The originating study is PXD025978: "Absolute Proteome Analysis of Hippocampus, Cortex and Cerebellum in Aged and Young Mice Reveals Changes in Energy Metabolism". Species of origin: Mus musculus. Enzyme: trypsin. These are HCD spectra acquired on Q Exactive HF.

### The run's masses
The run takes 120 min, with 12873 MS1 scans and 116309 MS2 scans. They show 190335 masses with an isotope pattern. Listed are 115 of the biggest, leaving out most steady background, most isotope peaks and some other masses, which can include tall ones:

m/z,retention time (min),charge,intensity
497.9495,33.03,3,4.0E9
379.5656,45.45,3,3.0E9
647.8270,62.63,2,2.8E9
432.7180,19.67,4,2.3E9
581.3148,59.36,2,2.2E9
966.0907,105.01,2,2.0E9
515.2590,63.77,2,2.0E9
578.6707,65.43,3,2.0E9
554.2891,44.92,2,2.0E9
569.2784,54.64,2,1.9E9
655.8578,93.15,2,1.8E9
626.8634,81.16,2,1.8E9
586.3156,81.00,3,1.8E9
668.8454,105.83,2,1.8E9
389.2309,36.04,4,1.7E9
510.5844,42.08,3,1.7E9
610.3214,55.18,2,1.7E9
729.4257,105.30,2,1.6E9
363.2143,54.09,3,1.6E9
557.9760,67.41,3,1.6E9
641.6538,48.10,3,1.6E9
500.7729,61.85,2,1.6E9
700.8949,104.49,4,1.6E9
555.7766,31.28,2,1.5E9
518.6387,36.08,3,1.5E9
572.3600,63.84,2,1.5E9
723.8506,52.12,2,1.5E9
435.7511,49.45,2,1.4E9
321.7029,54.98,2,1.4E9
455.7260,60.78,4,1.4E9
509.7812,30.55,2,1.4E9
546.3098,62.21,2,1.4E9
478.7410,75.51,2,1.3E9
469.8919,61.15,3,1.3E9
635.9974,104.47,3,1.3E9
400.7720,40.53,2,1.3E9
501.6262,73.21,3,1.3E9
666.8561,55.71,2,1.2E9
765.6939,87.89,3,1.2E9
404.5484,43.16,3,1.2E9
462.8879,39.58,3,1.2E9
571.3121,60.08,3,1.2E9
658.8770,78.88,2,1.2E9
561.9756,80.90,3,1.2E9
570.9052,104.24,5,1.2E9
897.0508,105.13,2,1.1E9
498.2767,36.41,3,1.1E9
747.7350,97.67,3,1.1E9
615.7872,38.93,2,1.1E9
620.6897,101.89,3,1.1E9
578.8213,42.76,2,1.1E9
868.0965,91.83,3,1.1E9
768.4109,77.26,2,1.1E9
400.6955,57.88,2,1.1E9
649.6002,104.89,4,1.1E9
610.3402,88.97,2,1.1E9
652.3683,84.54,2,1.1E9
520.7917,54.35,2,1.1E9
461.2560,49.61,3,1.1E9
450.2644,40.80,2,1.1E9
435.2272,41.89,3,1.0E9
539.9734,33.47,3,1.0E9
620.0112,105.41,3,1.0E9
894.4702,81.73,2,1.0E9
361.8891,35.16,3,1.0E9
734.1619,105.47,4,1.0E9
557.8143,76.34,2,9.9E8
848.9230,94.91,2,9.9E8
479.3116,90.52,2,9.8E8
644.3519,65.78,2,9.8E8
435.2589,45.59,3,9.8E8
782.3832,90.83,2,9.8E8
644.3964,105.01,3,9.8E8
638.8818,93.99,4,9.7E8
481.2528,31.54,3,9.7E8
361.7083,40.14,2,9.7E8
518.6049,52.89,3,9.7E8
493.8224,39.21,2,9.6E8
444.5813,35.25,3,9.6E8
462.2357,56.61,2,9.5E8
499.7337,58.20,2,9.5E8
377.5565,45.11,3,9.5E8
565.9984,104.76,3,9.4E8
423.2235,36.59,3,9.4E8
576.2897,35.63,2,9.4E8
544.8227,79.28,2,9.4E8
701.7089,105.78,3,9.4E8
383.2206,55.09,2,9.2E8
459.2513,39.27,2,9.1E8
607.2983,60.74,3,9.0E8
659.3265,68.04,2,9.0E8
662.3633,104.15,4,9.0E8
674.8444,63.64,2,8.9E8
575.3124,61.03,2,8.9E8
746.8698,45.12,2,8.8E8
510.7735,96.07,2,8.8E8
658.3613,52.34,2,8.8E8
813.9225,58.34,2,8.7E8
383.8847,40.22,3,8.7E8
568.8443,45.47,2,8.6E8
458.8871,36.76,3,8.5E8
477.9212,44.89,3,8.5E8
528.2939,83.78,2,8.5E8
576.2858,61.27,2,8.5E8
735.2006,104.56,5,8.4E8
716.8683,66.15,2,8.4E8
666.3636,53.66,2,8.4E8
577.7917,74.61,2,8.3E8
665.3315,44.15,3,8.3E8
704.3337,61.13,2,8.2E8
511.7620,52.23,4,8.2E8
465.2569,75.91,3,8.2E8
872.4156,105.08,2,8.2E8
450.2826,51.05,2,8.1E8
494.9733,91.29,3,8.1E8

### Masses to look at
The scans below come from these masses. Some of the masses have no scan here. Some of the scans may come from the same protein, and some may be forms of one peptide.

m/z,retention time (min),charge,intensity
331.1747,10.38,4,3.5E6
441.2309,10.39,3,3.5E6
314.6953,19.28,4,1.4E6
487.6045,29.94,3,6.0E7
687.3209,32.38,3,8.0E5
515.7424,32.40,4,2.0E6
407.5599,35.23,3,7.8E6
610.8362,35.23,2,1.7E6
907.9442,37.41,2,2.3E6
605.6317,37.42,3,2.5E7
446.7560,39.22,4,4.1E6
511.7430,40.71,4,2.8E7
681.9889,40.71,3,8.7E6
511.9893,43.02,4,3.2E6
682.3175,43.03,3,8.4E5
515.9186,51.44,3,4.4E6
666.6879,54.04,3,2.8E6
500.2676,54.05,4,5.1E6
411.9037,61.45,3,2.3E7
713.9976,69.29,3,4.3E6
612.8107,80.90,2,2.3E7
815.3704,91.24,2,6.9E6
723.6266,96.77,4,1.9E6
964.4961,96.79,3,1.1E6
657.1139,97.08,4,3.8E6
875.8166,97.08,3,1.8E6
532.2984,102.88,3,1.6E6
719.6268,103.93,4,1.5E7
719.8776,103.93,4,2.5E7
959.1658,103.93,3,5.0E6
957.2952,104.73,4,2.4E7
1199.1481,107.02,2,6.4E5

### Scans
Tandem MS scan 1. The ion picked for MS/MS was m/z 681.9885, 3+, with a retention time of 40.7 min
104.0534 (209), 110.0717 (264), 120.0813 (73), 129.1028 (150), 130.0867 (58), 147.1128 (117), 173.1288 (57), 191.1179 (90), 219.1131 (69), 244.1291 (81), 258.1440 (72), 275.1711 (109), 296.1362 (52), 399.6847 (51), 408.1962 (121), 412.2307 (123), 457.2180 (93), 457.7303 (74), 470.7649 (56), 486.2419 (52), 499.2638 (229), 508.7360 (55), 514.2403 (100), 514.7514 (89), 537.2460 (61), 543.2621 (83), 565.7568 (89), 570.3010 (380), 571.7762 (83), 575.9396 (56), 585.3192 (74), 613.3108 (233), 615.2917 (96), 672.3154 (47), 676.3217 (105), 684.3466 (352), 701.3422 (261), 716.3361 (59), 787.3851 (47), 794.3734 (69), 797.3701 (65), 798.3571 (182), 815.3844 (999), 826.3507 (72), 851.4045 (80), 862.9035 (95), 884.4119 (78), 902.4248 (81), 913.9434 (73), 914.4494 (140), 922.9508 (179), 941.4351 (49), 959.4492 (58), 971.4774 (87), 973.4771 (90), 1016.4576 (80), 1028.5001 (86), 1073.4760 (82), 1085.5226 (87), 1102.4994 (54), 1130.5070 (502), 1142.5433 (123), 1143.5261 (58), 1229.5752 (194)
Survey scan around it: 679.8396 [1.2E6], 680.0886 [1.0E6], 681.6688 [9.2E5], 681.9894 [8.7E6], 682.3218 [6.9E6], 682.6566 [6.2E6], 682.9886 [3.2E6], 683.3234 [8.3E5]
Interpretation: AFTHGVAMSGGGGVNMASHQK
Confidence: 99%
Alternative assignments: nothing close
Protein: Gamma-adducin (Add3, Q9QYB5)
Assignments:
imm. M	104.0534
imm. H	110.0717
imm. F	120.0813
y1-H2O	129.1028
y1-NH3	130.0867
y1	147.1128
a2	191.1179
b2	219.1131
y2-NH3	258.1440
y2	275.1711
THG internal	296.1362
y7-NH3^2	399.6847
b8^2	408.1962
y3	412.2307
b4	457.2180
y8^2	457.7303
y9^2	486.2419
y4	499.2638
b11^2	508.7360
b5	514.2403
y10^2	514.7514
b12^2	537.2460
y11^2	543.2621
b13^2	565.7568
y5	570.3010
y12^2	571.7762
a6	585.3192
b6	613.3108
b14^2	615.2917
b15^2	672.3154
p-NH3^3	676.3217
b7	684.3466
y6	701.3422
y15^2	716.3361
y17^2	794.3734
b8-H2O	797.3701
y7-NH3	798.3571
b8	815.3844
y18^2	862.9035
b9-H2O	884.4119
b9	902.4248
y8	914.4494
b10-H2O	941.4351
b10	959.4492
y9	971.4774
b11	1016.4576
y10	1028.5001
b12	1073.4760
y11	1085.5226
b13	1130.5070
y12	1142.5433
b14	1229.5752

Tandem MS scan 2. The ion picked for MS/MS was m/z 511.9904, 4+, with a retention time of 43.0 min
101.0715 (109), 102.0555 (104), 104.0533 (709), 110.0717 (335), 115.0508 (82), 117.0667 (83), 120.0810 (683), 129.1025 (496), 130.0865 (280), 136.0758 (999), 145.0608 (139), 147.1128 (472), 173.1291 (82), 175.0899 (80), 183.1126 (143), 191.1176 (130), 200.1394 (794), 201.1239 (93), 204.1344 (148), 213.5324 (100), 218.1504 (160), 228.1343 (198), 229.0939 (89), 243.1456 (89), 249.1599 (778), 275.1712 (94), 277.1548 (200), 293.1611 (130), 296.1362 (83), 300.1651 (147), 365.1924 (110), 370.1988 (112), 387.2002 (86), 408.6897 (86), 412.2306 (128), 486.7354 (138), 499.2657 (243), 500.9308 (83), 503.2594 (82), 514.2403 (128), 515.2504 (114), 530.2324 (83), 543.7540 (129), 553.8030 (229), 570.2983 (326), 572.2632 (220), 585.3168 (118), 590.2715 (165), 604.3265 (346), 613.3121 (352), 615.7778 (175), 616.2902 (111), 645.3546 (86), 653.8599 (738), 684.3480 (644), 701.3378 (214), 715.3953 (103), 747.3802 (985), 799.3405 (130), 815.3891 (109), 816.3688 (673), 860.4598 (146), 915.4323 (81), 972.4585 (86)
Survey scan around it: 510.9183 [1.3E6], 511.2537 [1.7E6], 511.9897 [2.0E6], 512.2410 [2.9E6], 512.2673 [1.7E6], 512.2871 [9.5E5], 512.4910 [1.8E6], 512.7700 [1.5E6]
Against scan 1, the neutral mass is about 0.99 Da heavier. Shared peaks include that scan's b7, b8, y1, y2, y3, y4, y5 and y6. Moved by the same mass, divided by the ion's charge: scan 1's y8 to 915.4323, y9 to 972.4585, y9^2 to 486.7354, y10^2 to 515.2504, y11^2 to 543.7540.
Interpretation: AFTHGVAMSGGGGVN(+0.98)MASHQK
Confidence: 99%
Alternative assignments: nothing close
Protein: Gamma-adducin (Add3, Q9QYB5)
Assignments:
imm. Q	101.0715
imm. M	104.0533
imm. H	110.0717
GG internal	115.0508
SG-CO internal	117.0667
imm. F	120.0810
y1-H2O	129.1025
y1-NH3	130.0865
SG internal	145.0608
y1	147.1128
a2	191.1176
GVA internal	228.1343
GGGG internal	229.0939
y2	275.1712
THG internal	296.1362
HGVA internal	365.1924
y7^2	408.6897
y3	412.2306
y9^2	486.7354
y4	499.2657
b5	514.2403
y10^2	515.2504
y11^2	543.7540
y5	570.2983
y12^2	572.2632
a6	585.3168
b6	613.3121
y13^2	615.7778
b7	684.3480
y6	701.3378
y7-NH3	799.3405
b8	815.3891
y7	816.3688
y8	915.4323
y9	972.4585

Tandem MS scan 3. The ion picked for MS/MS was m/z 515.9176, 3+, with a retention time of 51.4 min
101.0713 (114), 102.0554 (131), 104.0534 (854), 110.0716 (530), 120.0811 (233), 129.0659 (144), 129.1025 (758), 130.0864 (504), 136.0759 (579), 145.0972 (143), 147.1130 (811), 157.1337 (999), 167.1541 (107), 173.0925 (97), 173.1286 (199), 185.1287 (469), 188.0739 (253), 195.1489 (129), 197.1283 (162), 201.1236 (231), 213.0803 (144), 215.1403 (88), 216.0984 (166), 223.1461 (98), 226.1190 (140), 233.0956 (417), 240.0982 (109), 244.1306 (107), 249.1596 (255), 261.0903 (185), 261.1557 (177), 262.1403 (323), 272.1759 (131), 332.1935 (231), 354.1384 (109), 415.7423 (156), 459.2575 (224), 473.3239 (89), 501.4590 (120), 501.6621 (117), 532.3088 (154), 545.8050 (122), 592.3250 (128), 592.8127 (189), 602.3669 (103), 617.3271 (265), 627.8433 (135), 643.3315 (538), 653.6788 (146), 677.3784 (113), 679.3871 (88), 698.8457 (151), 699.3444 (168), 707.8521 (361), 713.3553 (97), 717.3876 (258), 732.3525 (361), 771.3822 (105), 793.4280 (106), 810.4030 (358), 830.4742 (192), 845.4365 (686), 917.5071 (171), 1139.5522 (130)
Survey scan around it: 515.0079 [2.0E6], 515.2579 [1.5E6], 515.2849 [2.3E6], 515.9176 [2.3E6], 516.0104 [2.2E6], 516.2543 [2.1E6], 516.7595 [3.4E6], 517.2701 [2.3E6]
Interpretation: METNYQRFTIDK
Confidence: 90%
Alternative assignments: nothing close
Protein: Elongator complex protein 1 (Elp1, Q7TT37)
Assignments:
imm. Q	101.0713
imm. E	102.0554
imm. M	104.0534
imm. F	120.0811
y1-H2O	129.1025
y1-NH3	130.0864
imm. Y	136.0759
y1	147.1130
a2	233.0956
y2-H2O	244.1306
b2	261.0903
y2	262.1403
y9^2	592.8127
y10^2	643.3315
y11-H2O^2	698.8457
y11-NH3^2	699.3444
y11^2	707.8521
Looks chimeric with: LSLDELGRK, charge 2, m/z 515.80; its peaks: b2 201.1236, y4 473.3239, y5 602.3669, y6 717.3876, y7 830.4742, y8 917.5071

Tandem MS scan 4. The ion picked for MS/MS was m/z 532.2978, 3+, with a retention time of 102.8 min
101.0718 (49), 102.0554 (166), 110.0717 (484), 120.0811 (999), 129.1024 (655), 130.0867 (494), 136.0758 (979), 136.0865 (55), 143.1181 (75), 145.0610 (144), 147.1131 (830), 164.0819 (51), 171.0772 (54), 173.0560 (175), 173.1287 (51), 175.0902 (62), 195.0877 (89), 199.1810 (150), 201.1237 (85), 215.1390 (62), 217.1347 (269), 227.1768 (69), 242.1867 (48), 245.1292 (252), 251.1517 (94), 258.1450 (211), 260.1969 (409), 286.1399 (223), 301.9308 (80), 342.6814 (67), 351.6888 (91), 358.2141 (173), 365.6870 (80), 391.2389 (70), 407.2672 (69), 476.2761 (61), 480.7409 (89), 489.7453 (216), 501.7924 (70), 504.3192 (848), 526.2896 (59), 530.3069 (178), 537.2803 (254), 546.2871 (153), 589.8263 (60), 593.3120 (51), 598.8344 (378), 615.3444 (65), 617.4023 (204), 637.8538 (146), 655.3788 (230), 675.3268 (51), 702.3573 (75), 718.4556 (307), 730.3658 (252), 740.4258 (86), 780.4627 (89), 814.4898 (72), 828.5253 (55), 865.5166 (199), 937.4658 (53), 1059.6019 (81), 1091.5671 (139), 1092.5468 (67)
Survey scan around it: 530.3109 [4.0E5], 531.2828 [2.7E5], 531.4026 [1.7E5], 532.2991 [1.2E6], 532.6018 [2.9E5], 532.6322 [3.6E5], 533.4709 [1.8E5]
Interpretation: N(+0.98)GLLHGHFTLPFLK
Confidence: 99%
Alternative assignments: nothing close
Protein: Elongator complex protein 1 (Elp1, Q7TT37)
Assignments:
imm. H	110.0717
imm. F	120.0811
y1-H2O	129.1024
y1-NH3	130.0867
a2	145.0610
y1	147.1131
b2	173.0560
HG internal	195.0877
LL-CO internal	199.1810
TL internal	215.1390
PF-CO internal	217.1347
LL internal	227.1768
y2-H2O	242.1867
PF internal	245.1292
LH internal	251.1517
a3	258.1450
y2	260.1969
b3	286.1399
LPF internal	358.2141
b7^2	365.6870
y3	407.2672
b9-H2O^2	480.7409
b9^2	489.7453
y8^2	501.7924
y4	504.3192
p-H2O^3	526.2896
y9^2	530.3069
b10-H2O^2	537.2803
b10^2	546.2871
y10-H2O^2	589.8263
b6	593.3120
y10^2	598.8344
y5	617.4023
y11^2	655.3788
y6	718.4556
b7	730.3658
y13^2	740.4258
y7	865.5166
y9	1059.6019
b10	1091.5671

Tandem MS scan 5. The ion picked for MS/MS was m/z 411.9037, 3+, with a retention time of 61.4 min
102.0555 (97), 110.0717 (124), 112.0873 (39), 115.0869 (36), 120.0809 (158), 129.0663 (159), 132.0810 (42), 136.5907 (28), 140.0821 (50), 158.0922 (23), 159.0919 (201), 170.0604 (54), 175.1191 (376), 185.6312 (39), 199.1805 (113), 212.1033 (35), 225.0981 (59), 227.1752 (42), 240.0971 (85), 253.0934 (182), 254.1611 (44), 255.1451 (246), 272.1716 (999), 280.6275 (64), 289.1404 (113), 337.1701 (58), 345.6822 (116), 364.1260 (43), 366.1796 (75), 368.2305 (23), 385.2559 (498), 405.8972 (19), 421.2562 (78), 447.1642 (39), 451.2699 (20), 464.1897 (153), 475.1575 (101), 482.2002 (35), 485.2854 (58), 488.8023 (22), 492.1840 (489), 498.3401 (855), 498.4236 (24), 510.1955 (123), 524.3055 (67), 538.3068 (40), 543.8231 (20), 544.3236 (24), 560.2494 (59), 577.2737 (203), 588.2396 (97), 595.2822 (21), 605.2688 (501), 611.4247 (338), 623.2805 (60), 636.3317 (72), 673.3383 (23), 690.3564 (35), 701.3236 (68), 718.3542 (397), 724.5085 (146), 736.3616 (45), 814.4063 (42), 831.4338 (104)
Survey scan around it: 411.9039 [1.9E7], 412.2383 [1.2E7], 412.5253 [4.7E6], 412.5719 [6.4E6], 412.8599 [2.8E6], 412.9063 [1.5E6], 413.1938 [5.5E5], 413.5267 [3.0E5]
Interpretation: EQDHIIIIPR
Confidence: 99%
Alternative assignments: nothing close
Protein: Gamma-adducin (Add3, Q9QYB5)
Assignments:
a1	102.0555
imm. H	110.0717
imm. R-NH3	112.0873
y2^2	136.5907
y1-NH3	158.0922
y1	175.1191
II-CO internal	199.1805
DH-CO internal	225.0981
II internal	227.1752
b2-H2O	240.0971
DH internal	253.0934
y2-H2O	254.1611
y2-NH3	255.1451
y2	272.1716
DHI internal	366.1796
y3-NH3	368.2305
y3	385.2559
p-H2O^3	405.8972
a4	482.2002
y8^2	488.8023
b4-H2O	492.1840
y4	498.3401
b4	510.1955
y9-H2O^2	543.8231
y9-H2O^2 13C	544.3236
a5	595.2822
b5-H2O	605.2688
y5	611.4247
b5	623.2805
b6-H2O	718.3542
y6	724.5085
b6	736.3616
b7-H2O	831.4338

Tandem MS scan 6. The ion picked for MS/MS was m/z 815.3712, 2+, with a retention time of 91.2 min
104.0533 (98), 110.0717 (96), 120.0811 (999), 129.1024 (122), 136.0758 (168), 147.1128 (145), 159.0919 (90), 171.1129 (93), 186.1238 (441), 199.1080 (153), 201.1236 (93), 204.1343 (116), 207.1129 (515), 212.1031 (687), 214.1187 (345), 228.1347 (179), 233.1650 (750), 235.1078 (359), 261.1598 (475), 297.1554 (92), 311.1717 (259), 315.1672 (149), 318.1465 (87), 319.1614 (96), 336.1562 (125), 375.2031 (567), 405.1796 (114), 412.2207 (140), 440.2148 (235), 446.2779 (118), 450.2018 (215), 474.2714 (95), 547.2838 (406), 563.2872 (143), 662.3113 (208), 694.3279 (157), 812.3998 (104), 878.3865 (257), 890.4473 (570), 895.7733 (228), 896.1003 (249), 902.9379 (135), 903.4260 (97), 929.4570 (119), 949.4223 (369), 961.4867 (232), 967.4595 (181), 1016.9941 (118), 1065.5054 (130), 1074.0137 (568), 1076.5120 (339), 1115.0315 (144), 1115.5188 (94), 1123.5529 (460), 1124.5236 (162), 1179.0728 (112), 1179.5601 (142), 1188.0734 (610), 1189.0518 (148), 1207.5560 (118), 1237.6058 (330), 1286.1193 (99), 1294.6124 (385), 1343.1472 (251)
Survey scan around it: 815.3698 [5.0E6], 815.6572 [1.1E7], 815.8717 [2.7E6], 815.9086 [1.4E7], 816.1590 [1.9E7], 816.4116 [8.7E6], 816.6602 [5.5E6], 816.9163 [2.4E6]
Interpretation: SFTSMDAPVMIMN(+0.98)GK
Confidence: 98%
Alternative assignments: nothing close
Protein: Gamma-adducin (Add3, Q9QYB5)
Assignments:
imm. M	104.0533
imm. F	120.0811
y1-H2O	129.1024
y1	147.1128
y2-H2O	186.1238
y2	204.1343
a2	207.1129
b2	235.1078
b3-H2O	318.1465
y3	319.1614
b3	336.1562
b4-H2O	405.1796
y4	450.2018
y5	563.2872
y6	694.3279
y8	890.4473
y9	961.4867
y10	1076.5120
y11	1207.5560

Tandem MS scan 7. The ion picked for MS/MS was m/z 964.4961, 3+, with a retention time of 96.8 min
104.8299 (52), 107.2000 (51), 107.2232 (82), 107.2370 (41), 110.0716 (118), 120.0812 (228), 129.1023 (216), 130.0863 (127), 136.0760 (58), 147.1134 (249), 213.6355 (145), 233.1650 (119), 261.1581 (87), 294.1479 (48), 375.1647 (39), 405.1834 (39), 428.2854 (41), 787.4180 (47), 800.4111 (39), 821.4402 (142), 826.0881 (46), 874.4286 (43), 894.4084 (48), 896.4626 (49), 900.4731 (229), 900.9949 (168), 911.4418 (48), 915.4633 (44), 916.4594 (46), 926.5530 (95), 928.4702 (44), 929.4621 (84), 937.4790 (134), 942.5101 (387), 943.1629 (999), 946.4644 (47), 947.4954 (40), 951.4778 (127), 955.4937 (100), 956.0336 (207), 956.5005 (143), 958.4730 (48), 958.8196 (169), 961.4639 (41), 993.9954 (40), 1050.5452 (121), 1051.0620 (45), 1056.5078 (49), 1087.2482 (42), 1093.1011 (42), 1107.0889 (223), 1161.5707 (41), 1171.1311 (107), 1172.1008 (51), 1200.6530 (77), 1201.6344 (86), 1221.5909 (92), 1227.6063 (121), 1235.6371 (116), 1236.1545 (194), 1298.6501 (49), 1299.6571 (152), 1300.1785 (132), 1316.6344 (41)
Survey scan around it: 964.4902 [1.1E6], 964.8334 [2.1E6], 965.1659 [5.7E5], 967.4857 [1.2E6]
Interpretation: RVTQILQSPAFREDLECLIQEQM(+15.99)K
Confidence: 90%
Alternative assignments: nothing close
Protein: Gamma-adducin (Add3, Q9QYB5)
Assignments:
imm. F	120.0812
y1-H2O	129.1023
y1-NH3	130.0863
y1	147.1134
y2	294.1479
y3-NH3	405.1834
b14^2	821.4402
b8	926.5530
b16^2	942.5101
p-CH4SO^3	943.1629
p-NH3^3	958.8196
b17^2	993.9954
b18^2	1050.5452
b19^2	1107.0889
b20^2	1171.1311
b21^2	1235.6371
b22^2	1299.6571

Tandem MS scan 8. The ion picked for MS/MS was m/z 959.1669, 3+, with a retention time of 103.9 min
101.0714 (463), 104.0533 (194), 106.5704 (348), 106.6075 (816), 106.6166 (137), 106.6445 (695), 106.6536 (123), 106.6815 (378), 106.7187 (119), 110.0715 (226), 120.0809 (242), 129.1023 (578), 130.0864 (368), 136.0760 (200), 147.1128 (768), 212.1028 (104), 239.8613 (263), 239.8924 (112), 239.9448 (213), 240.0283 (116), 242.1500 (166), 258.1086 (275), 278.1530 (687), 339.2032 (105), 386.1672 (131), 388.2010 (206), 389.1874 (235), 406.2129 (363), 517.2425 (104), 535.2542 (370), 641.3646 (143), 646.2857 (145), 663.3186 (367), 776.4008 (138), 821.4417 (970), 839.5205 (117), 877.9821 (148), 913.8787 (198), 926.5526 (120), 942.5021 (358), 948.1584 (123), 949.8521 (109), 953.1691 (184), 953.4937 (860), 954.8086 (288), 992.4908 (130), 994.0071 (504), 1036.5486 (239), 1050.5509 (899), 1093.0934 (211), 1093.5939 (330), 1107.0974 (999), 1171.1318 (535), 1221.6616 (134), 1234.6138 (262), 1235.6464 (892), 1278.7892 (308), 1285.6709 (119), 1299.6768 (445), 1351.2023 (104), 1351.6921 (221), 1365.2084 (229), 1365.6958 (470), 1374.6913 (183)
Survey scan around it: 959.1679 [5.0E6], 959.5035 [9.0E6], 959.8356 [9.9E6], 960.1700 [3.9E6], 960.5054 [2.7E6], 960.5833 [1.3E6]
Relative to scan 7, the neutral mass is about 15.99 Da lighter. Shared peaks include scan 7's b16^2, b17^2, b18^2, b19^2, b20^2, b21^2, b22^2 and y1. Moved by the same mass: that scan's y2 to 278.1530.
Interpretation: RVTQILQSPAFREDLECLIQEQMK
Confidence: 99%
Alternative assignments: nothing close
Protein: Gamma-adducin (Add3, Q9QYB5)
Assignments:
imm. Q	101.0714
imm. M	104.0533
b2-NH3^2	120.0809
y1-H2O	129.1023
y1-NH3	130.0864
y1	147.1128
QI internal	242.1500
QE internal	258.1086
y2	278.1530
QEQ internal	386.1672
y3-H2O	388.2010
y3-NH3	389.1874
y3	406.2129
y4-H2O	517.2425
y4	535.2542
y5-NH3	646.2857
y5	663.3186
y6	776.4008
b14^2	821.4417
b7	839.5205
b15^2	877.9821
b8	926.5526
b16^2	942.5021
p-H2O^3	953.1691
p-NH3^3	953.4937
y8	992.4908
b17^2	994.0071
b18^2	1050.5509
b19^2	1107.0974
b20^2	1171.1318
y10	1234.6138
b21^2	1235.6464
b22^2	1299.6768
y23-H2O^2	1351.2023
y23-NH3^2	1351.6921
b23^2	1365.2084

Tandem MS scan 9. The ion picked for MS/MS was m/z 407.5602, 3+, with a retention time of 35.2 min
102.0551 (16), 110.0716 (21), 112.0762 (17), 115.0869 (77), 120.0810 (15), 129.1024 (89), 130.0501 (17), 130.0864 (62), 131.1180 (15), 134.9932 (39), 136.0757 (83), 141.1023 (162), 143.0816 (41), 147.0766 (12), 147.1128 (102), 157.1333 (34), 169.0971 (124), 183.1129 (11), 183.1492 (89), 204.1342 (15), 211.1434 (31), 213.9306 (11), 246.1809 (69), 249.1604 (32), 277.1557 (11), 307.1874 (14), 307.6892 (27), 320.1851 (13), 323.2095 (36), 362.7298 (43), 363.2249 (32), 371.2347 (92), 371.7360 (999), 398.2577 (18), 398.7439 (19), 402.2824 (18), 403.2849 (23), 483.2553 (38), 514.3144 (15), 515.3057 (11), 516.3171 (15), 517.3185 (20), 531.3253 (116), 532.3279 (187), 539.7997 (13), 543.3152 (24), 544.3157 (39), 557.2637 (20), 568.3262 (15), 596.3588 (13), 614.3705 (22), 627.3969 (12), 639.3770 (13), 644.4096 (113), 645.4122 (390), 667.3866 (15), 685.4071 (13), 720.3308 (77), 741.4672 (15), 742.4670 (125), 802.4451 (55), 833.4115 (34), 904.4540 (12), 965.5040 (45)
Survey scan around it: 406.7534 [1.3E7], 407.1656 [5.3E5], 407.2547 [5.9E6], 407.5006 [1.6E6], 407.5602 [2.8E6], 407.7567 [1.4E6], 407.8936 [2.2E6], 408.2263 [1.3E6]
Interpretation: AAIYSTRPDVK
Confidence: 99%
Alternative assignments: nothing close
Protein: Gamma-adducin (Add3, Q9QYB5)
Assignments:
a2	115.0869
y1-H2O	129.1024
y1-NH3	130.0864
imm. Y	136.0757
b2	143.0816
y1	147.1128
y2	246.1809
y5^2	307.6892
y8^2	483.2553
y9^2	539.7997
y5-H2O	596.3588
y5	614.3705
y7	802.4451
y8	965.5040

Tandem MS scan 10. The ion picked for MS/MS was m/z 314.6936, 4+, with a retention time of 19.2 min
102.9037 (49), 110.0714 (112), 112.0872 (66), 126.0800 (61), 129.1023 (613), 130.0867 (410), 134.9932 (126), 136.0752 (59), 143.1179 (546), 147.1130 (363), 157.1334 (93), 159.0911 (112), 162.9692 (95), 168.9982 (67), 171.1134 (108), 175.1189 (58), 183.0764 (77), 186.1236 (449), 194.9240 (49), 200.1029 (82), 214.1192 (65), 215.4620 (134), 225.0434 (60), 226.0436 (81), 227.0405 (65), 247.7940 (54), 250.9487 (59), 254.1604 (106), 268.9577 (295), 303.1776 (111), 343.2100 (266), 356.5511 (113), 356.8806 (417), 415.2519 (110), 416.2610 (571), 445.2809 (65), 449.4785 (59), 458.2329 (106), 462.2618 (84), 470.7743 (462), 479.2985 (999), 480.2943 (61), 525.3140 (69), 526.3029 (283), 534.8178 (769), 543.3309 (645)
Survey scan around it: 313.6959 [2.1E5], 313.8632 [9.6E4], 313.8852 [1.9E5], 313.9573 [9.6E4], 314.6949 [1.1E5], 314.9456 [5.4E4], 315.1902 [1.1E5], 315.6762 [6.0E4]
Interpretation: unknown

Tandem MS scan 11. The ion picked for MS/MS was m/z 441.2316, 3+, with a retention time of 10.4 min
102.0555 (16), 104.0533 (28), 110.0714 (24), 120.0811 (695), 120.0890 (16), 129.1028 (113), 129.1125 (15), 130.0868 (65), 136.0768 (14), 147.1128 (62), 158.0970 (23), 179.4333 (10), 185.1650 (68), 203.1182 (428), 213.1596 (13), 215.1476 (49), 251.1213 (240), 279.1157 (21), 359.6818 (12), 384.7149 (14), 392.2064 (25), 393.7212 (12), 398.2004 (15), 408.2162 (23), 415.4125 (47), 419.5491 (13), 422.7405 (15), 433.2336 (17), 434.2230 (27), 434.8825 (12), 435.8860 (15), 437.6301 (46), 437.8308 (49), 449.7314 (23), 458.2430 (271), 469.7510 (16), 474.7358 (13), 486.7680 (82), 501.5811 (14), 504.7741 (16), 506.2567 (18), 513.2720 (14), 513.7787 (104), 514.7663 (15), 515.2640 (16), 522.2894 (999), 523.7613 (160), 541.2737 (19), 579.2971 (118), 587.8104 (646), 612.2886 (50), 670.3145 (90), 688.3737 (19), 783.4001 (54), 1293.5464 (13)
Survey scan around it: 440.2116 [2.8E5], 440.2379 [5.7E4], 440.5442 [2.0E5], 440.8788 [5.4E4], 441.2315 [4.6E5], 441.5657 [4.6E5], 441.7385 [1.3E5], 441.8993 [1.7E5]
Interpretation: FMAQRQQREK
Confidence: 99%
Alternative assignments: nothing close
Protein: Gamma-adducin (Add3, Q9QYB5)
Assignments:
imm. E	102.0555
imm. M	104.0533
imm. F	120.0811
y1-H2O	129.1028
imm. R	129.1125
y1-NH3	130.0868
y1	147.1128
a2	251.1213
b2	279.1157
y9^3	392.2064
y6^2	422.7405
y7^2	486.7680
y8-NH3^2	513.7787
b8-H2O^2	514.7663
b8-H2O^2 13C	515.2640
y8^2	522.2894
y9-NH3^2	579.2971
y9^2	587.8104
y5	688.3737

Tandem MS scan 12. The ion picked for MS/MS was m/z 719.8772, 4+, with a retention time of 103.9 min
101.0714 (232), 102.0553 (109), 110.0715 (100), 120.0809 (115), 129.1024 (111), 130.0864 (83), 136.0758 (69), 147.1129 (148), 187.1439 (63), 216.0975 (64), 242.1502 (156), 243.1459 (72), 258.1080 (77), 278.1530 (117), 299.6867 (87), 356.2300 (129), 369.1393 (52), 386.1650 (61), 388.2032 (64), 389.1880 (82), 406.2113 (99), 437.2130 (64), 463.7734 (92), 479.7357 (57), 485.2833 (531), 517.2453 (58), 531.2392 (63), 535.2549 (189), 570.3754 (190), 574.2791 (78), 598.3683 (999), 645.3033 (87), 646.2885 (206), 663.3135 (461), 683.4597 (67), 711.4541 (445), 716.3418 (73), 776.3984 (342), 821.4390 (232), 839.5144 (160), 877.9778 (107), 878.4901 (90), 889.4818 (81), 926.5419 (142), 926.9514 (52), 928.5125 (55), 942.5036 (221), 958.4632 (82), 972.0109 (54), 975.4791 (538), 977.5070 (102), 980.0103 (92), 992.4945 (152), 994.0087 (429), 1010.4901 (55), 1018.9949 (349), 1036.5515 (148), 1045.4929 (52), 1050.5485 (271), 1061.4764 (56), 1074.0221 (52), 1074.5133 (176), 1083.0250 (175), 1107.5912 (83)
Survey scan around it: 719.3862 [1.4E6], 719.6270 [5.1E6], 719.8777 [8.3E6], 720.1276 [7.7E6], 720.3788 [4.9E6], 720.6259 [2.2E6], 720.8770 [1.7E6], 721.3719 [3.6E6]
Interpretation: RVTQILQSPAFREDLECLIQEQMK with an M+1 precursor
Confidence: 99%
Alternative assignments: nothing close
Protein: Gamma-adducin (Add3, Q9QYB5)
Assignments:
imm. Q	101.0714
imm. E	102.0553
b2-NH3^2	120.0809
y1-H2O	129.1024
y1-NH3	130.0864
y1	147.1129
QS internal	216.0975
QI internal	242.1502
b4^2	243.1459
QE internal	258.1080
y2	278.1530
b5^2	299.6867
b6^2	356.2300
QEQ internal	386.1650
y3-H2O	388.2032
y3-NH3	389.1880
y3	406.2113
b8^2	463.7734
b4	485.2833
y4-H2O	517.2453
y4	535.2549
a5	570.3754
b5	598.3683
y5-H2O	645.3033
y5-NH3	646.2885
y5	663.3135
a6	683.4597
b6	711.4541
PAFRED internal	716.3418
y6	776.3984
b14^2	821.4390
b7	839.5144
b15^2	877.9778
y7	889.4818
b8	926.5419
y15^2	926.9514
b16^2	942.5036
y16^2	975.4791
y8	992.4945
b17^2	994.0087
y17^2	1018.9949
b18^2	1050.5485
y18-H2O^2	1074.0221
y18-NH3^2	1074.5133
y18^2	1083.0250

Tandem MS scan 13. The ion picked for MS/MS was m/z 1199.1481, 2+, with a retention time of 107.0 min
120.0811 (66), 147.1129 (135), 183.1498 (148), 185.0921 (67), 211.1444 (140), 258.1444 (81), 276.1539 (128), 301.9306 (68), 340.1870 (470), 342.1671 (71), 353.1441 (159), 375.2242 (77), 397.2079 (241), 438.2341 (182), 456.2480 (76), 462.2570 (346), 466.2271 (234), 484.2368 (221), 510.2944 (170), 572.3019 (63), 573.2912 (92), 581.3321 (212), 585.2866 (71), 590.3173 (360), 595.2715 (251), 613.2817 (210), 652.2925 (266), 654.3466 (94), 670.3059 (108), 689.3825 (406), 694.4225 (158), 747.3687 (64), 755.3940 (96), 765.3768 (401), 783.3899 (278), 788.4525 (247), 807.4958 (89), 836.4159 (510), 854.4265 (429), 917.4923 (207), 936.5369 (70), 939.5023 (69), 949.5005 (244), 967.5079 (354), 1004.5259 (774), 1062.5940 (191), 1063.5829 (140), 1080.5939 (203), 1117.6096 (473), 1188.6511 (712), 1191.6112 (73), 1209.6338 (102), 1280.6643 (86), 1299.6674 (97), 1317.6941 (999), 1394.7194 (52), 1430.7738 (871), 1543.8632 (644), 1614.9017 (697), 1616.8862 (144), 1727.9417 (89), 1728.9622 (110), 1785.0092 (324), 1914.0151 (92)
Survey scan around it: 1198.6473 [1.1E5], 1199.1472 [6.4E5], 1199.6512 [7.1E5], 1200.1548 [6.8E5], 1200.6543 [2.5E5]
Interpretation: EGSPLEGLALLEALSEVVQSVEK
Confidence: 99%
Alternative assignments: nothing close
Protein: Elongator complex protein 1 (Elp1, Q7TT37)
Assignments:
y1	147.1129
PL-CO internal	183.1498
SP internal	185.0921
PL internal	211.1444
y2-H2O	258.1444
y2	276.1539
PLE internal	340.1870
b4-H2O	353.1441
y3	375.2242
PLEG internal	397.2079
a5	456.2480
y4	462.2570
b5-H2O	466.2271
b5	484.2368
PLEGL internal	510.2944
y5-H2O	572.3019
y5-NH3	573.2912
PLEGLA internal	581.3321
a6	585.2866
y5	590.3173
b6-H2O	595.2715
b6	613.2817
b7-H2O	652.2925
b7	670.3059
y6	689.3825
a8	755.3940
b8-H2O	765.3768
b8	783.3899
y7	788.4525
b9-H2O	836.4159
b9	854.4265
y8	917.4923
b10-H2O	949.5005
b10	967.5079
y9	1004.5259
y20^2	1062.5940
b11	1080.5939
y10	1117.6096
y11	1188.6511
b12-H2O	1191.6112
b12	1209.6338
b13	1280.6643
y12-H2O	1299.6674
y12	1317.6941
y13	1430.7738
y14	1543.8632
y15	1614.9017
y17	1785.0092

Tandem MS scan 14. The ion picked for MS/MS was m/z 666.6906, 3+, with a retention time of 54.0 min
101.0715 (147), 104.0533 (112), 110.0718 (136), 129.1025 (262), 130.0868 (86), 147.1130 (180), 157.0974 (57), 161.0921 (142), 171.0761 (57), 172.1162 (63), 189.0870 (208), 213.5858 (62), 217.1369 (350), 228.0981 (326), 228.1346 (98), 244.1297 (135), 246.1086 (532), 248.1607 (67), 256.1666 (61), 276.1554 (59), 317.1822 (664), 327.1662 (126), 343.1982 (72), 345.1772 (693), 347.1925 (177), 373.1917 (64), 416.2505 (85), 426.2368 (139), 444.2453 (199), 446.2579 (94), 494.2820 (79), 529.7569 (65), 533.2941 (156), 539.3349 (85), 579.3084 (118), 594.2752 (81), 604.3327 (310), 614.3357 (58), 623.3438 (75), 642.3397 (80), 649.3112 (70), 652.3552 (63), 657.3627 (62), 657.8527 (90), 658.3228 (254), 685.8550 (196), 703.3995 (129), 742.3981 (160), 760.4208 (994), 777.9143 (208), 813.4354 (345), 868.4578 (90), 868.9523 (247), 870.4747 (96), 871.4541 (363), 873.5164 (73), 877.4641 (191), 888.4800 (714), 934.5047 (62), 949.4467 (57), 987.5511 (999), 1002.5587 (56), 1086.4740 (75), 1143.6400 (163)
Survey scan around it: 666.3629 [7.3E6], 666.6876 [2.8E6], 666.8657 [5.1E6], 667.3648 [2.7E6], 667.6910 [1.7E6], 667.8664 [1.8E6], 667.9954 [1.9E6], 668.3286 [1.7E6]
Interpretation: MLQAALSGSHEASGEILRK
Confidence: 99%
Alternative assignments: nothing close
Protein: Elongator complex protein 1 (Elp1, Q7TT37)
Assignments:
imm. Q	101.0715
imm. M	104.0533
imm. H	110.0718
y1-H2O	129.1025
y1-NH3	130.0868
y1	147.1130
a2	217.1369
AAL internal	256.1666
AALS internal	343.1982
b3	373.1917
y12^2	642.3397
y13^2	685.8550
y14^2	742.3981
y15^2	777.9143
y16^2	813.4354
y17-H2O^2	868.4578
y17-NH3^2	868.9523
y8	873.5164
y17^2	877.4641
y9	1002.5587
Looks chimeric with: TSGVVQGVASVAEK, charge 2, m/z 666.36; its peaks: b2 189.0870, b3 246.1086, y2 276.1554, b4 345.1772, y3 347.1925, b5 444.2453, y4 446.2579, y5 533.2941, y6 604.3327, y7 703.3995, y8 760.4208, y9 888.4800, y10 987.5511, y12 1143.6400

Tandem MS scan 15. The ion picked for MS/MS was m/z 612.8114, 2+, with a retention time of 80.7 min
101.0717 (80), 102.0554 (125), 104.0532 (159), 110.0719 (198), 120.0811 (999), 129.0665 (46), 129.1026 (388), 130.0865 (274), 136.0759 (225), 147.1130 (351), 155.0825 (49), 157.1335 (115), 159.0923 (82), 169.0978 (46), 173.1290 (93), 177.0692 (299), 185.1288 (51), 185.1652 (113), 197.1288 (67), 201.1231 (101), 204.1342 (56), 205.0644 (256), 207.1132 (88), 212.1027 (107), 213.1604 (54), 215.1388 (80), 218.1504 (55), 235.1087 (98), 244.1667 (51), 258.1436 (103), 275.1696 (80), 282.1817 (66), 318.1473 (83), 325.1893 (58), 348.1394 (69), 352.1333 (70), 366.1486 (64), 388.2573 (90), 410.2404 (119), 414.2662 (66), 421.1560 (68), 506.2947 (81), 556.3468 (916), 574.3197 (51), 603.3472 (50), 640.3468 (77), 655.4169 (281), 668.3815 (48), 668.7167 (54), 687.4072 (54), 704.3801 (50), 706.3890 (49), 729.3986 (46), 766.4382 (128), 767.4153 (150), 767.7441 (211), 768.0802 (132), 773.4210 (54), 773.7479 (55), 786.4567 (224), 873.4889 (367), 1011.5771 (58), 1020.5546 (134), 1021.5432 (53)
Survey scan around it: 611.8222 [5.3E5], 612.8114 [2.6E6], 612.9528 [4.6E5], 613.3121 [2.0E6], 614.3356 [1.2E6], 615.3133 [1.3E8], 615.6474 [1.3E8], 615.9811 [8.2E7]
Interpretation: TCFSMVPALQK
Confidence: 99%
Alternative assignments: nothing close
Protein: Isochorismatase domain-containing protein 2A (Isoc2a, P85094)
Assignments:
imm. Q	101.0717
imm. M	104.0532
imm. F	120.0811
y1-H2O	129.1026
y1-NH3	130.0865
y1	147.1130
AL-CO internal	157.1335
PA internal	169.0978
a2	177.0692
AL internal	185.1288
VP internal	197.1288
b2	205.0644
FS-CO internal	207.1132
FS internal	235.1087
y2-NH3	258.1436
y2	275.1696
PAL internal	282.1817
SMV internal	318.1473
FSM-H2O internal	348.1394
b3	352.1333
FSM internal	366.1486
y3	388.2573
PALQ internal	410.2404
b4-H2O	421.1560
y5	556.3468
y6	655.4169
y7	786.4567
y8	873.4889
y9	1020.5546

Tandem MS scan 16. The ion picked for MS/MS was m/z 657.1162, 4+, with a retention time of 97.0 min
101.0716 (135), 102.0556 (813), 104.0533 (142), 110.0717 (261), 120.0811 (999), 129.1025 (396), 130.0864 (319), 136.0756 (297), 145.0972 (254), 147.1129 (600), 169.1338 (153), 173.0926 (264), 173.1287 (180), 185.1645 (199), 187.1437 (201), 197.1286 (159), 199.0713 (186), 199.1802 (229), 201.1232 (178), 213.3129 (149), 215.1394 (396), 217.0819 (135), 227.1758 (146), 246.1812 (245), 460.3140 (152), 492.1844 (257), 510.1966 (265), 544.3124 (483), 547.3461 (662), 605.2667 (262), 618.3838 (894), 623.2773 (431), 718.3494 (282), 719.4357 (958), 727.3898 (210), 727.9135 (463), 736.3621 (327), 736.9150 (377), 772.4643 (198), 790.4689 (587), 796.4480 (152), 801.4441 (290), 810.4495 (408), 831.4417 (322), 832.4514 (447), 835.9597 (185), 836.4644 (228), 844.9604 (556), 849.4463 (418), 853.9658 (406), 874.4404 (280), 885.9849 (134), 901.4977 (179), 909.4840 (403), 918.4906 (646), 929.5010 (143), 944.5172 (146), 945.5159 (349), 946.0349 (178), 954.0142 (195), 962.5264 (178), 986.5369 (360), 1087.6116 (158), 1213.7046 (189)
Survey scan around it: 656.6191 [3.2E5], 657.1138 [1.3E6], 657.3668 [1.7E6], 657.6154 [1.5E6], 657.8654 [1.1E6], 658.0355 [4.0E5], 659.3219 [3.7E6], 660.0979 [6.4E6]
Relative to scan 5, the neutral mass is about 1391.75 Da heavier. The peaks in common include that scan's b4, b5 and b6. Moved by the same mass, divided by the ion's charge: scan 5's y2^2 to 832.4514 (y16^2 here).
Interpretation: EQDHIIIIPRGLSFSEATASTLVK
Confidence: 99%
Alternative assignments: nothing close
Protein: Gamma-adducin (Add3, Q9QYB5)
Assignments:
imm. Q	101.0716
a1	102.0556
imm. H	110.0717
imm. F	120.0811
y1-H2O	129.1025
y1-NH3	130.0864
AT-CO internal	145.0972
y1	147.1129
AT internal	173.0926
LS-CO internal	173.1287
TL-CO internal	187.1437
TL-H2O internal	197.1286
SE-H2O internal	199.0713
II-CO internal	199.1802
LS internal	201.1232
TL internal	215.1394
SE internal	217.0819
II internal	227.1758
y2	246.1812
y4	460.3140
b4-H2O	492.1844
b4	510.1966
y5	547.3461
b5-H2O	605.2667
y6	618.3838
b5	623.2773
b6-H2O	718.3494
y7	719.4357
b13-H2O^2	727.9135
b6	736.3621
b13^2	736.9150
y8-H2O	772.4643
y8	790.4689
b14-H2O^2	801.4441
b14^2	810.4495
b7-H2O	831.4417
y16^2	832.4514
b15-H2O^2	844.9604
b7	849.4463
b15^2	853.9658
y9-H2O	901.4977
b16-H2O^2	909.4840
b16^2	918.4906
b8-H2O	944.5172
b17^2	954.0142
b8	962.5264

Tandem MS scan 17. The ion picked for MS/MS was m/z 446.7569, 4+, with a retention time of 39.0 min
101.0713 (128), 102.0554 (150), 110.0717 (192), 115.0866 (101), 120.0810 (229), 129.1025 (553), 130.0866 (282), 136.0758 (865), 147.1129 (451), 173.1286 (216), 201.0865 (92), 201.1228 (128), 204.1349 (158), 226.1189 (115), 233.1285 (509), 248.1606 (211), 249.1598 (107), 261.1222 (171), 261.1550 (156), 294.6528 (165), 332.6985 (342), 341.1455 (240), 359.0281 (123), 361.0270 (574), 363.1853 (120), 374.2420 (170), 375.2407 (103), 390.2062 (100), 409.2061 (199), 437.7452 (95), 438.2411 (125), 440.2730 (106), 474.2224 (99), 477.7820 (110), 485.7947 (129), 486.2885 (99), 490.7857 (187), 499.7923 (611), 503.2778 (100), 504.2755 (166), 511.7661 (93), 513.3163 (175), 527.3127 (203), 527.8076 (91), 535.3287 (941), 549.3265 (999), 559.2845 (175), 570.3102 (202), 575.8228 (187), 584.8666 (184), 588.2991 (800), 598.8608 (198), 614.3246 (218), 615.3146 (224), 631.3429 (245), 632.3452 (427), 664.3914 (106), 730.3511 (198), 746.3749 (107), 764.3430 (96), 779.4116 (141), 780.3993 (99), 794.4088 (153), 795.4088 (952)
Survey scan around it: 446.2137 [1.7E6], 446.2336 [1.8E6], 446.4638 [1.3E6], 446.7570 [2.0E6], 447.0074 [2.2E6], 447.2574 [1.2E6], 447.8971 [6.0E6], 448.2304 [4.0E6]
Interpretation: VERGSRIVTVVPQDTK
Confidence: 90%
Alternative assignments: nothing close
Protein: Elongator complex protein 1 (Elp1, Q7TT37)
Assignments:
imm. Q	101.0713
imm. E	102.0554
y1-H2O	129.1025
y1-NH3	130.0866
y1	147.1129
a2	201.1228
y2	248.1606
y5^2	294.6528
PQD internal	341.1455
y3	363.1853
y4-NH3	474.2224
b9-H2O^2	490.7857
b9^2	499.7923
b10^2	549.3265
y5	588.2991
b11^2	598.8608

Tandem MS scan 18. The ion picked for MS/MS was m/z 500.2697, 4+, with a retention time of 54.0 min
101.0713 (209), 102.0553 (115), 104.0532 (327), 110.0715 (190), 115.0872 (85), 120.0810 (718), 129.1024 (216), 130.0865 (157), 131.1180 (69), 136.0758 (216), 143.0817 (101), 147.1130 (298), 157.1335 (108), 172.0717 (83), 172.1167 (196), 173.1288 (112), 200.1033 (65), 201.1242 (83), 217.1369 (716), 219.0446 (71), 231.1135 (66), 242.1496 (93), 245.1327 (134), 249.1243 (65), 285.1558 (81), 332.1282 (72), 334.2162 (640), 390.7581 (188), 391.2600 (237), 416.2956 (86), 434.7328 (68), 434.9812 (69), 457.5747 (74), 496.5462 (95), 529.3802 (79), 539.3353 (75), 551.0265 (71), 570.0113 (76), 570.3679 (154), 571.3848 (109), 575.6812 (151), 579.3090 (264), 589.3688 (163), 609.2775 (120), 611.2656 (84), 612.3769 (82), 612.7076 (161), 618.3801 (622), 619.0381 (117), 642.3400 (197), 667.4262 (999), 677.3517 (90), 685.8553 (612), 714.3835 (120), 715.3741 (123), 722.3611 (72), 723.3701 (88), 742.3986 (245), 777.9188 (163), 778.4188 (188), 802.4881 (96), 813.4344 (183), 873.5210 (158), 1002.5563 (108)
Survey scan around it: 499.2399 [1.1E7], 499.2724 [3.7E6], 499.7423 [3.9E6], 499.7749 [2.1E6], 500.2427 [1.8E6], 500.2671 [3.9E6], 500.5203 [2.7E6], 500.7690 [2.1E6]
The same neutral mass as scan 14, at another charge and at about the same time. Recurring here: that scan's y1, y8, y9, y12^2, y13^2, y14^2, y15^2 and y16^2.
Interpretation: MLQAALSGSHEASGEILRK
Confidence: 99%
Alternative assignments: nothing close
Protein: Elongator complex protein 1 (Elp1, Q7TT37)
Assignments:
imm. Q	101.0713
imm. E	102.0553
imm. M	104.0532
imm. H	110.0715
y1-H2O	129.1024
y1-NH3	130.0865
y1	147.1130
a2	217.1369
b2	245.1327
y3	416.2956
y13^3	457.5747
y4	529.3802
y12^2	642.3400
y13-NH3^2	677.3517
y13^2	685.8553
b7	715.3741
y14^2	742.3986
y15^2	777.9188
y15^2 13C	778.4188
y7	802.4881
y16^2	813.4344
y8	873.5210
y9	1002.5563

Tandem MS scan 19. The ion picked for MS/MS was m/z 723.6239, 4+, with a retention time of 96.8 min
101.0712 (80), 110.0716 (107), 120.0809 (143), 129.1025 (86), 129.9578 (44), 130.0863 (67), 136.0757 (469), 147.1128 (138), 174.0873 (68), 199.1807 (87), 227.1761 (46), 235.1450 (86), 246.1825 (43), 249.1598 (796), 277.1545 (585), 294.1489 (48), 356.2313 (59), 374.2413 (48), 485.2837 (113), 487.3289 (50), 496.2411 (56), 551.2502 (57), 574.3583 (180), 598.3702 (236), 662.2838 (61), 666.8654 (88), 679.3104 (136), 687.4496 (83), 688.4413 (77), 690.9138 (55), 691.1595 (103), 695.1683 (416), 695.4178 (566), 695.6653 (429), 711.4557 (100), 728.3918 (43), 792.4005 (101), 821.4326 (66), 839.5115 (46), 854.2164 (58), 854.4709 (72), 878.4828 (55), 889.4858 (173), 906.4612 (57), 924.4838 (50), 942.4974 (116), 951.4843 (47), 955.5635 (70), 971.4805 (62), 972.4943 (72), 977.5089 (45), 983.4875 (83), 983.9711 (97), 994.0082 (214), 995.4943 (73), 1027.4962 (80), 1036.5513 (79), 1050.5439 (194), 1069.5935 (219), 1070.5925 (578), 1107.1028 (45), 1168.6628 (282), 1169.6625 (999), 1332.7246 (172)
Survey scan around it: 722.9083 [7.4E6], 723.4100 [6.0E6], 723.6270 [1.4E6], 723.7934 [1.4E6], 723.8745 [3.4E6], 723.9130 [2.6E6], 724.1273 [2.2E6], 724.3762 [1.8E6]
The same neutral mass as scan 7, at another charge and at about the same time. Recurring here: that scan's b14^2, b16^2, b17^2, b18^2, b19^2, y1 and y2.
Interpretation: RVTQILQSPAFREDLECLIQEQM(+15.99)K
Confidence: 99%
Alternative assignments: nothing close
Protein: Gamma-adducin (Add3, Q9QYB5)
Assignments:
imm. Q	101.0712
b2-NH3^2	120.0809
y1-H2O	129.1025
y1-NH3	130.0863
y1	147.1128
y2	294.1489
b6^2	356.2313
b4	485.2837
y8-NH3^2	496.2411
y4	551.2502
b5	598.3702
y5-NH3	662.2838
y5	679.3104
b6	711.4557
y6-CH4SO	728.3918
y6	792.4005
b14^2	821.4326
b7	839.5115
b16^2	942.4974
y16^2	983.4875
b17^2	994.0082
b18^2	1050.5439
b19^2	1107.1028

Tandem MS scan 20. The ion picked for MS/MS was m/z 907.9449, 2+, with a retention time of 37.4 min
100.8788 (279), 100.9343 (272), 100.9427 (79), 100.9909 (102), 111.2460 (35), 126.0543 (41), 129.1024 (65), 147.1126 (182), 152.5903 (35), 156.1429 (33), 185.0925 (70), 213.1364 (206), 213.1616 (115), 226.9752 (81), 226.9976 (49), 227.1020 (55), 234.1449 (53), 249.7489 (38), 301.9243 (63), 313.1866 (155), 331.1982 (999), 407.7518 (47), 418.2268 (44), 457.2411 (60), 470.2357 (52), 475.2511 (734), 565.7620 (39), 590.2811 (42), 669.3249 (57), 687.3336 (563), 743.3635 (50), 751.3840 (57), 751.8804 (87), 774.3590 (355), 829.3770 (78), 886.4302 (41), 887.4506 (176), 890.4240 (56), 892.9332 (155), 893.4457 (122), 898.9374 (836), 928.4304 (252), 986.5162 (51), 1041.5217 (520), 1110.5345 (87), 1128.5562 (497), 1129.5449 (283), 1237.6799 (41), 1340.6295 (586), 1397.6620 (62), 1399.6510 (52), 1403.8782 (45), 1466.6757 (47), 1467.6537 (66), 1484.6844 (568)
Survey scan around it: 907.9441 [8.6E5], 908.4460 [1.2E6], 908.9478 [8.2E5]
Interpretation: SPERTEEVLSPDGSPSK
Confidence: 99%
Alternative assignments: nothing close
Protein: Gamma-adducin (Add3, Q9QYB5)
Assignments:
y1-H2O	129.1024
y1	147.1126
b2	185.0925
VL internal	213.1616
PE internal	227.1020
y2	234.1449
y3-H2O	313.1866
y3	331.1982
y4	418.2268
y5-H2O	457.2411
b4	470.2357
y5	475.2511
y6	590.2811
y7-H2O	669.3249
y7	687.3336
y14^2	751.3840
y14^2 13C	751.8804
y8	774.3590
b7	829.3770
y9	887.4506
p-H2O^2	898.9374
b8	928.4304
y10	986.5162
b9	1041.5217
b10-H2O	1110.5345
b10	1128.5562
b12	1340.6295
b13	1397.6620
b14-H2O	1466.6757
b14-NH3	1467.6537
b14	1484.6844

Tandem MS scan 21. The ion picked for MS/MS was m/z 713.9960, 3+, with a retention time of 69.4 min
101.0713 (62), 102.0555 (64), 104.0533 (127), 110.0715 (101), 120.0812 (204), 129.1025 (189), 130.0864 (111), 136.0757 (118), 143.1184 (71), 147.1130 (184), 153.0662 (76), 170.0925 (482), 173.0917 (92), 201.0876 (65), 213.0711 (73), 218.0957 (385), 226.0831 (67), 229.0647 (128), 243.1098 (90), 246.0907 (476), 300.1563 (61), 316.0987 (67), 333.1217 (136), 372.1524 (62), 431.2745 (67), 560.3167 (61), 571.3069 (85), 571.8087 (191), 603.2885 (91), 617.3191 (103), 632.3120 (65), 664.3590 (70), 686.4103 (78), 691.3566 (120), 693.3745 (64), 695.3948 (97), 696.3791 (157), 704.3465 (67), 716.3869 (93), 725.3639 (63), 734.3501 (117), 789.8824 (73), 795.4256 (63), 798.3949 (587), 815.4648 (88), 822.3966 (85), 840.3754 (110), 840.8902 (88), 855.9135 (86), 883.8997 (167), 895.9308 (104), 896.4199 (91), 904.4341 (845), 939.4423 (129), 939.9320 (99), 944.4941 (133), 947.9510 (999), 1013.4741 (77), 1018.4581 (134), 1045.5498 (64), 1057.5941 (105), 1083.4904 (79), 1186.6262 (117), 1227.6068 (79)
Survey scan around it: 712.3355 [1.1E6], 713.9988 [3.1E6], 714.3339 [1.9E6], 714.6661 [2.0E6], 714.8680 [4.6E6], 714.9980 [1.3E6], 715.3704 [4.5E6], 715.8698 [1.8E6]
Interpretation: NMSPDLRQDFNMMEQRK
Confidence: 99%
Alternative assignments: nothing close
Protein: Gamma-adducin (Add3, Q9QYB5)
Assignments:
imm. Q	101.0713
imm. E	102.0555
imm. M	104.0533
imm. F	120.0812
y1-H2O	129.1025
y1-NH3	130.0864
y1	147.1130
a2	218.0957
b2-NH3	229.0647
b2	246.0907
b3-NH3	316.0987
b3	333.1217
y3	431.2745
y4	560.3167
y14^3	603.2885
y5	691.3566
PDLRQD internal	725.3639
y12-NH3^2	789.8824
y12^2	798.3949
y6	822.3966
y13^2	855.9135
y14^2	904.4341
y15-NH3^2	939.4423
y15^2	947.9510
y16^2	1013.4741
Looks chimeric with: NQELEVVWQQR, charge 2, m/z 714.87; its peaks: b2 243.1098, b3 372.1524, y4 617.3191, y5 716.3869, y7 944.4941, y9 1186.6262

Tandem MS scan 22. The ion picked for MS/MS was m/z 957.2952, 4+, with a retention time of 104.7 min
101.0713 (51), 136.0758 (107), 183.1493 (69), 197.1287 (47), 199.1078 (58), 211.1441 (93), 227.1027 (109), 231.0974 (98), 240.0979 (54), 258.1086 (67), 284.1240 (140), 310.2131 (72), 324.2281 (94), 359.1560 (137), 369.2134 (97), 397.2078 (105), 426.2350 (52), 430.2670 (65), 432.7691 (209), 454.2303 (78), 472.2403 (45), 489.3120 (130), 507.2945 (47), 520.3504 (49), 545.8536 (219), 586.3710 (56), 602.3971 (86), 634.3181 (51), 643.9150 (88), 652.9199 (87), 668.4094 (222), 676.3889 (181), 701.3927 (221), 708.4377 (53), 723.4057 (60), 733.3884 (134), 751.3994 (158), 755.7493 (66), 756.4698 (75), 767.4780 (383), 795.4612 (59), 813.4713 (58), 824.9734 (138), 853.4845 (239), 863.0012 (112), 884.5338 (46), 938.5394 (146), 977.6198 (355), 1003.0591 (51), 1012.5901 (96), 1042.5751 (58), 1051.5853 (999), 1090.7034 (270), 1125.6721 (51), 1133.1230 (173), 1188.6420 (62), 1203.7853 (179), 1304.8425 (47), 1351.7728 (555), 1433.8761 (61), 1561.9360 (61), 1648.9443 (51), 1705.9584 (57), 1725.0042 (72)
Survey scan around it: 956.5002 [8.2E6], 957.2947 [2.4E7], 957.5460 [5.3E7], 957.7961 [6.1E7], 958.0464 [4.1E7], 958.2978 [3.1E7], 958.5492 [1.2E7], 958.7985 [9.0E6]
Interpretation: VARLLDVPILLTEQYPEGLGPTVPELGAQGIRPVSK
Confidence: 99%
Alternative assignments: nothing close
Protein: Isochorismatase domain-containing protein 2A (Isoc2a, P85094)
Assignments:
imm. Q	101.0713
imm. Y	136.0758
PI-CO internal	183.1493
VP internal	197.1287
PT internal	199.1078
PI internal	211.1441
PE internal	227.1027
TE internal	231.0974
EQ-H2O internal	240.0979
EQ internal	258.1086
PEG internal	284.1240
VPI internal	310.2131
PIL internal	324.2281
TEQ internal	359.1560
LGPT internal	369.2134
PEGL internal	397.2078
y4	430.2670
b8^2	432.7691
PEGLG internal	454.2303
LTEQ internal	472.2403
b9^2	489.3120
b10^2	545.8536
y5	586.3710
b11^2	602.3971
b12-H2O^2	643.9150
b12^2	652.9199
b6	668.4094
y13^2	676.3889
y21^3	701.3927
b13-H2O^2	708.4377
y22^3	755.7493
y7	756.4698
b7	767.4780
y16^2	824.9734
y17^2	853.4845
b15^2	863.0012
y8	884.5338
y19^2	938.5394
b9	977.6198
y20^2	1003.0591
y10	1012.5901
y21-H2O^2	1042.5751
y21^2	1051.5853
b10	1090.7034
y11	1125.6721
y22^2	1133.1230
b11	1203.7853
b12	1304.8425
y13	1351.7728
b13	1433.8761
b14	1561.9360
y16	1648.9443
y17	1705.9584
b15	1725.0042

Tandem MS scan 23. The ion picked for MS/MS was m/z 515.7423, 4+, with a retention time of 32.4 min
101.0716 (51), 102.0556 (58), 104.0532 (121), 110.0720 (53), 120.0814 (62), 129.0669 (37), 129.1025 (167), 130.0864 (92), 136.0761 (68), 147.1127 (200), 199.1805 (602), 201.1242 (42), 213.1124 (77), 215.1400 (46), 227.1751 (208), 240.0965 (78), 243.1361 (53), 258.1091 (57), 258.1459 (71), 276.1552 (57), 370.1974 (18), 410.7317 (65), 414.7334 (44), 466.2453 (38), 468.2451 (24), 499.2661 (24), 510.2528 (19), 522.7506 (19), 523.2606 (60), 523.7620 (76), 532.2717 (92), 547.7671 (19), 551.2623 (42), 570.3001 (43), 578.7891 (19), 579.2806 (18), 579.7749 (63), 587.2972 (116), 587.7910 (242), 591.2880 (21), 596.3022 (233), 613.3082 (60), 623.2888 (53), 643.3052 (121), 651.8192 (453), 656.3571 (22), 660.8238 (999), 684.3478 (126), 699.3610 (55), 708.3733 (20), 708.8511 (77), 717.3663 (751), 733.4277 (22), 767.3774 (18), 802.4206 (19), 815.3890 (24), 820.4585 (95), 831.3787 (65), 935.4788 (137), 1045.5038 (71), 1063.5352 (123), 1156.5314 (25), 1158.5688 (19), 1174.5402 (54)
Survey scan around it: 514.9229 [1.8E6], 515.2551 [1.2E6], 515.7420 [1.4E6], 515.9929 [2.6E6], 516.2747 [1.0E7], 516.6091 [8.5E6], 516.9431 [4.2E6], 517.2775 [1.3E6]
Relative to scan 1, this peptide measures about 16.00 Da heavier. The peaks in common include scan 1's b6, b7, b8, y1, y4 and y5. Shifted by that mass, divided by the ion's charge: scan 1's y10^2 to 522.7506, y11^2 to 551.2623, y12^2 to 579.7749.
Interpretation: AFTHGVAMSGGGGVNM(+15.99)ASHQK
Confidence: 99%
Alternative assignments: nothing close
Protein: Gamma-adducin (Add3, Q9QYB5)
Assignments:
imm. Q	101.0716
imm. M	104.0532
imm. H	110.0720
imm. F	120.0814
y1-H2O	129.1025
y1-NH3	130.0864
y1	147.1127
y2-NH3	258.1459
y4	499.2661
y10^2	522.7506
y11^2	551.2623
y5	570.3001
y12^2	579.7749
y13-CH4SO^2	591.2880
b6	613.3082
y13^2	623.2888
a7	656.3571
b7	684.3478
y7-CH4SO	767.3774
b8	815.3890
y7	831.3787

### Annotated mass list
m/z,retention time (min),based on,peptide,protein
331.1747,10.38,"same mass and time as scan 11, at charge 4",FMAQRQQREK,Add3
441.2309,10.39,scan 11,FMAQRQQREK,Add3
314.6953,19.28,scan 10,not assigned,-
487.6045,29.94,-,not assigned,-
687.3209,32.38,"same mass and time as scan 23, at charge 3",AFTHGVAMSGGGGVNM(+15.99)ASHQK,Add3
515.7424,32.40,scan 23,AFTHGVAMSGGGGVNM(+15.99)ASHQK,Add3
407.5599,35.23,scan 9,AAIYSTRPDVK,Add3
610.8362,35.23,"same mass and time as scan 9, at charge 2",AAIYSTRPDVK,Add3
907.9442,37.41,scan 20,SPERTEEVLSPDGSPSK,Add3
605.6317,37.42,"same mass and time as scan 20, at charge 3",SPERTEEVLSPDGSPSK,Add3
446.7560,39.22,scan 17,VERGSRIVTVVPQDTK,Elp1
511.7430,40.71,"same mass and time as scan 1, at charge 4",AFTHGVAMSGGGGVNMASHQK,Add3
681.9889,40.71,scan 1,AFTHGVAMSGGGGVNMASHQK,Add3
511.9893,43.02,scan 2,AFTHGVAMSGGGGVN(+0.98)MASHQK,Add3
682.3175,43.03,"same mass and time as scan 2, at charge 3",AFTHGVAMSGGGGVN(+0.98)MASHQK,Add3
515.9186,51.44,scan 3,METNYQRFTIDK,Elp1
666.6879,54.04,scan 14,MLQAALSGSHEASGEILRK,Elp1
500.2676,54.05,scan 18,MLQAALSGSHEASGEILRK,Elp1
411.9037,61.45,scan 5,EQDHIIIIPR,Add3
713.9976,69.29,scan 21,NMSPDLRQDFNMMEQRK,Add3
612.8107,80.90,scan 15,TCFSMVPALQK,Isoc2a
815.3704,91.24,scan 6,SFTSMDAPVMIMN(+0.98)GK,Add3
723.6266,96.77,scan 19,RVTQILQSPAFREDLECLIQEQM(+15.99)K,Add3
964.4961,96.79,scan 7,RVTQILQSPAFREDLECLIQEQM(+15.99)K,Add3
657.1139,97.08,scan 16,EQDHIIIIPRGLSFSEATASTLVK,Add3
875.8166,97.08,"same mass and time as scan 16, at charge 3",EQDHIIIIPRGLSFSEATASTLVK,Add3
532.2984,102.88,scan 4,N(+0.98)GLLHGHFTLPFLK,Elp1
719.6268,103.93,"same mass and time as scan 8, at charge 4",RVTQILQSPAFREDLECLIQEQMK,Add3
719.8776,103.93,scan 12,RVTQILQSPAFREDLECLIQEQMK with an M+1 precursor,Add3
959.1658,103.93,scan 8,RVTQILQSPAFREDLECLIQEQMK,Add3
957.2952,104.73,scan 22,VARLLDVPILLTEQYPEGLGPTVPELGAQGIRPVSK,Isoc2a
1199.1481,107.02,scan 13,EGSPLEGLALLEALSEVVQSVEK,Elp1

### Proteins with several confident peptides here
- Scans 1, 2, 5, 6, 7, 8, 9, 11, 12, 16, 19, 20, 21 and 23: 9 peptides of Gamma-adducin (Add3, Q9QYB5). These scans cover residues 40-80, 168-191, 217-227, 343-363, 427-436, 618-632 and 664-680 of its 706 residues.
- Scans 3, 4, 13, 14, 17 and 18: 5 peptides of Elongator complex protein 1 (Elp1, Q7TT37). These scans cover residues 271-284, 673-707, 928-939 and 1210-1232 of its 1333 residues.
- Scans 15 and 22: 2 peptides of Isochorismatase domain-containing protein 2A (Isoc2a, P85094). These scans cover residues 47-93 of its 206 residues.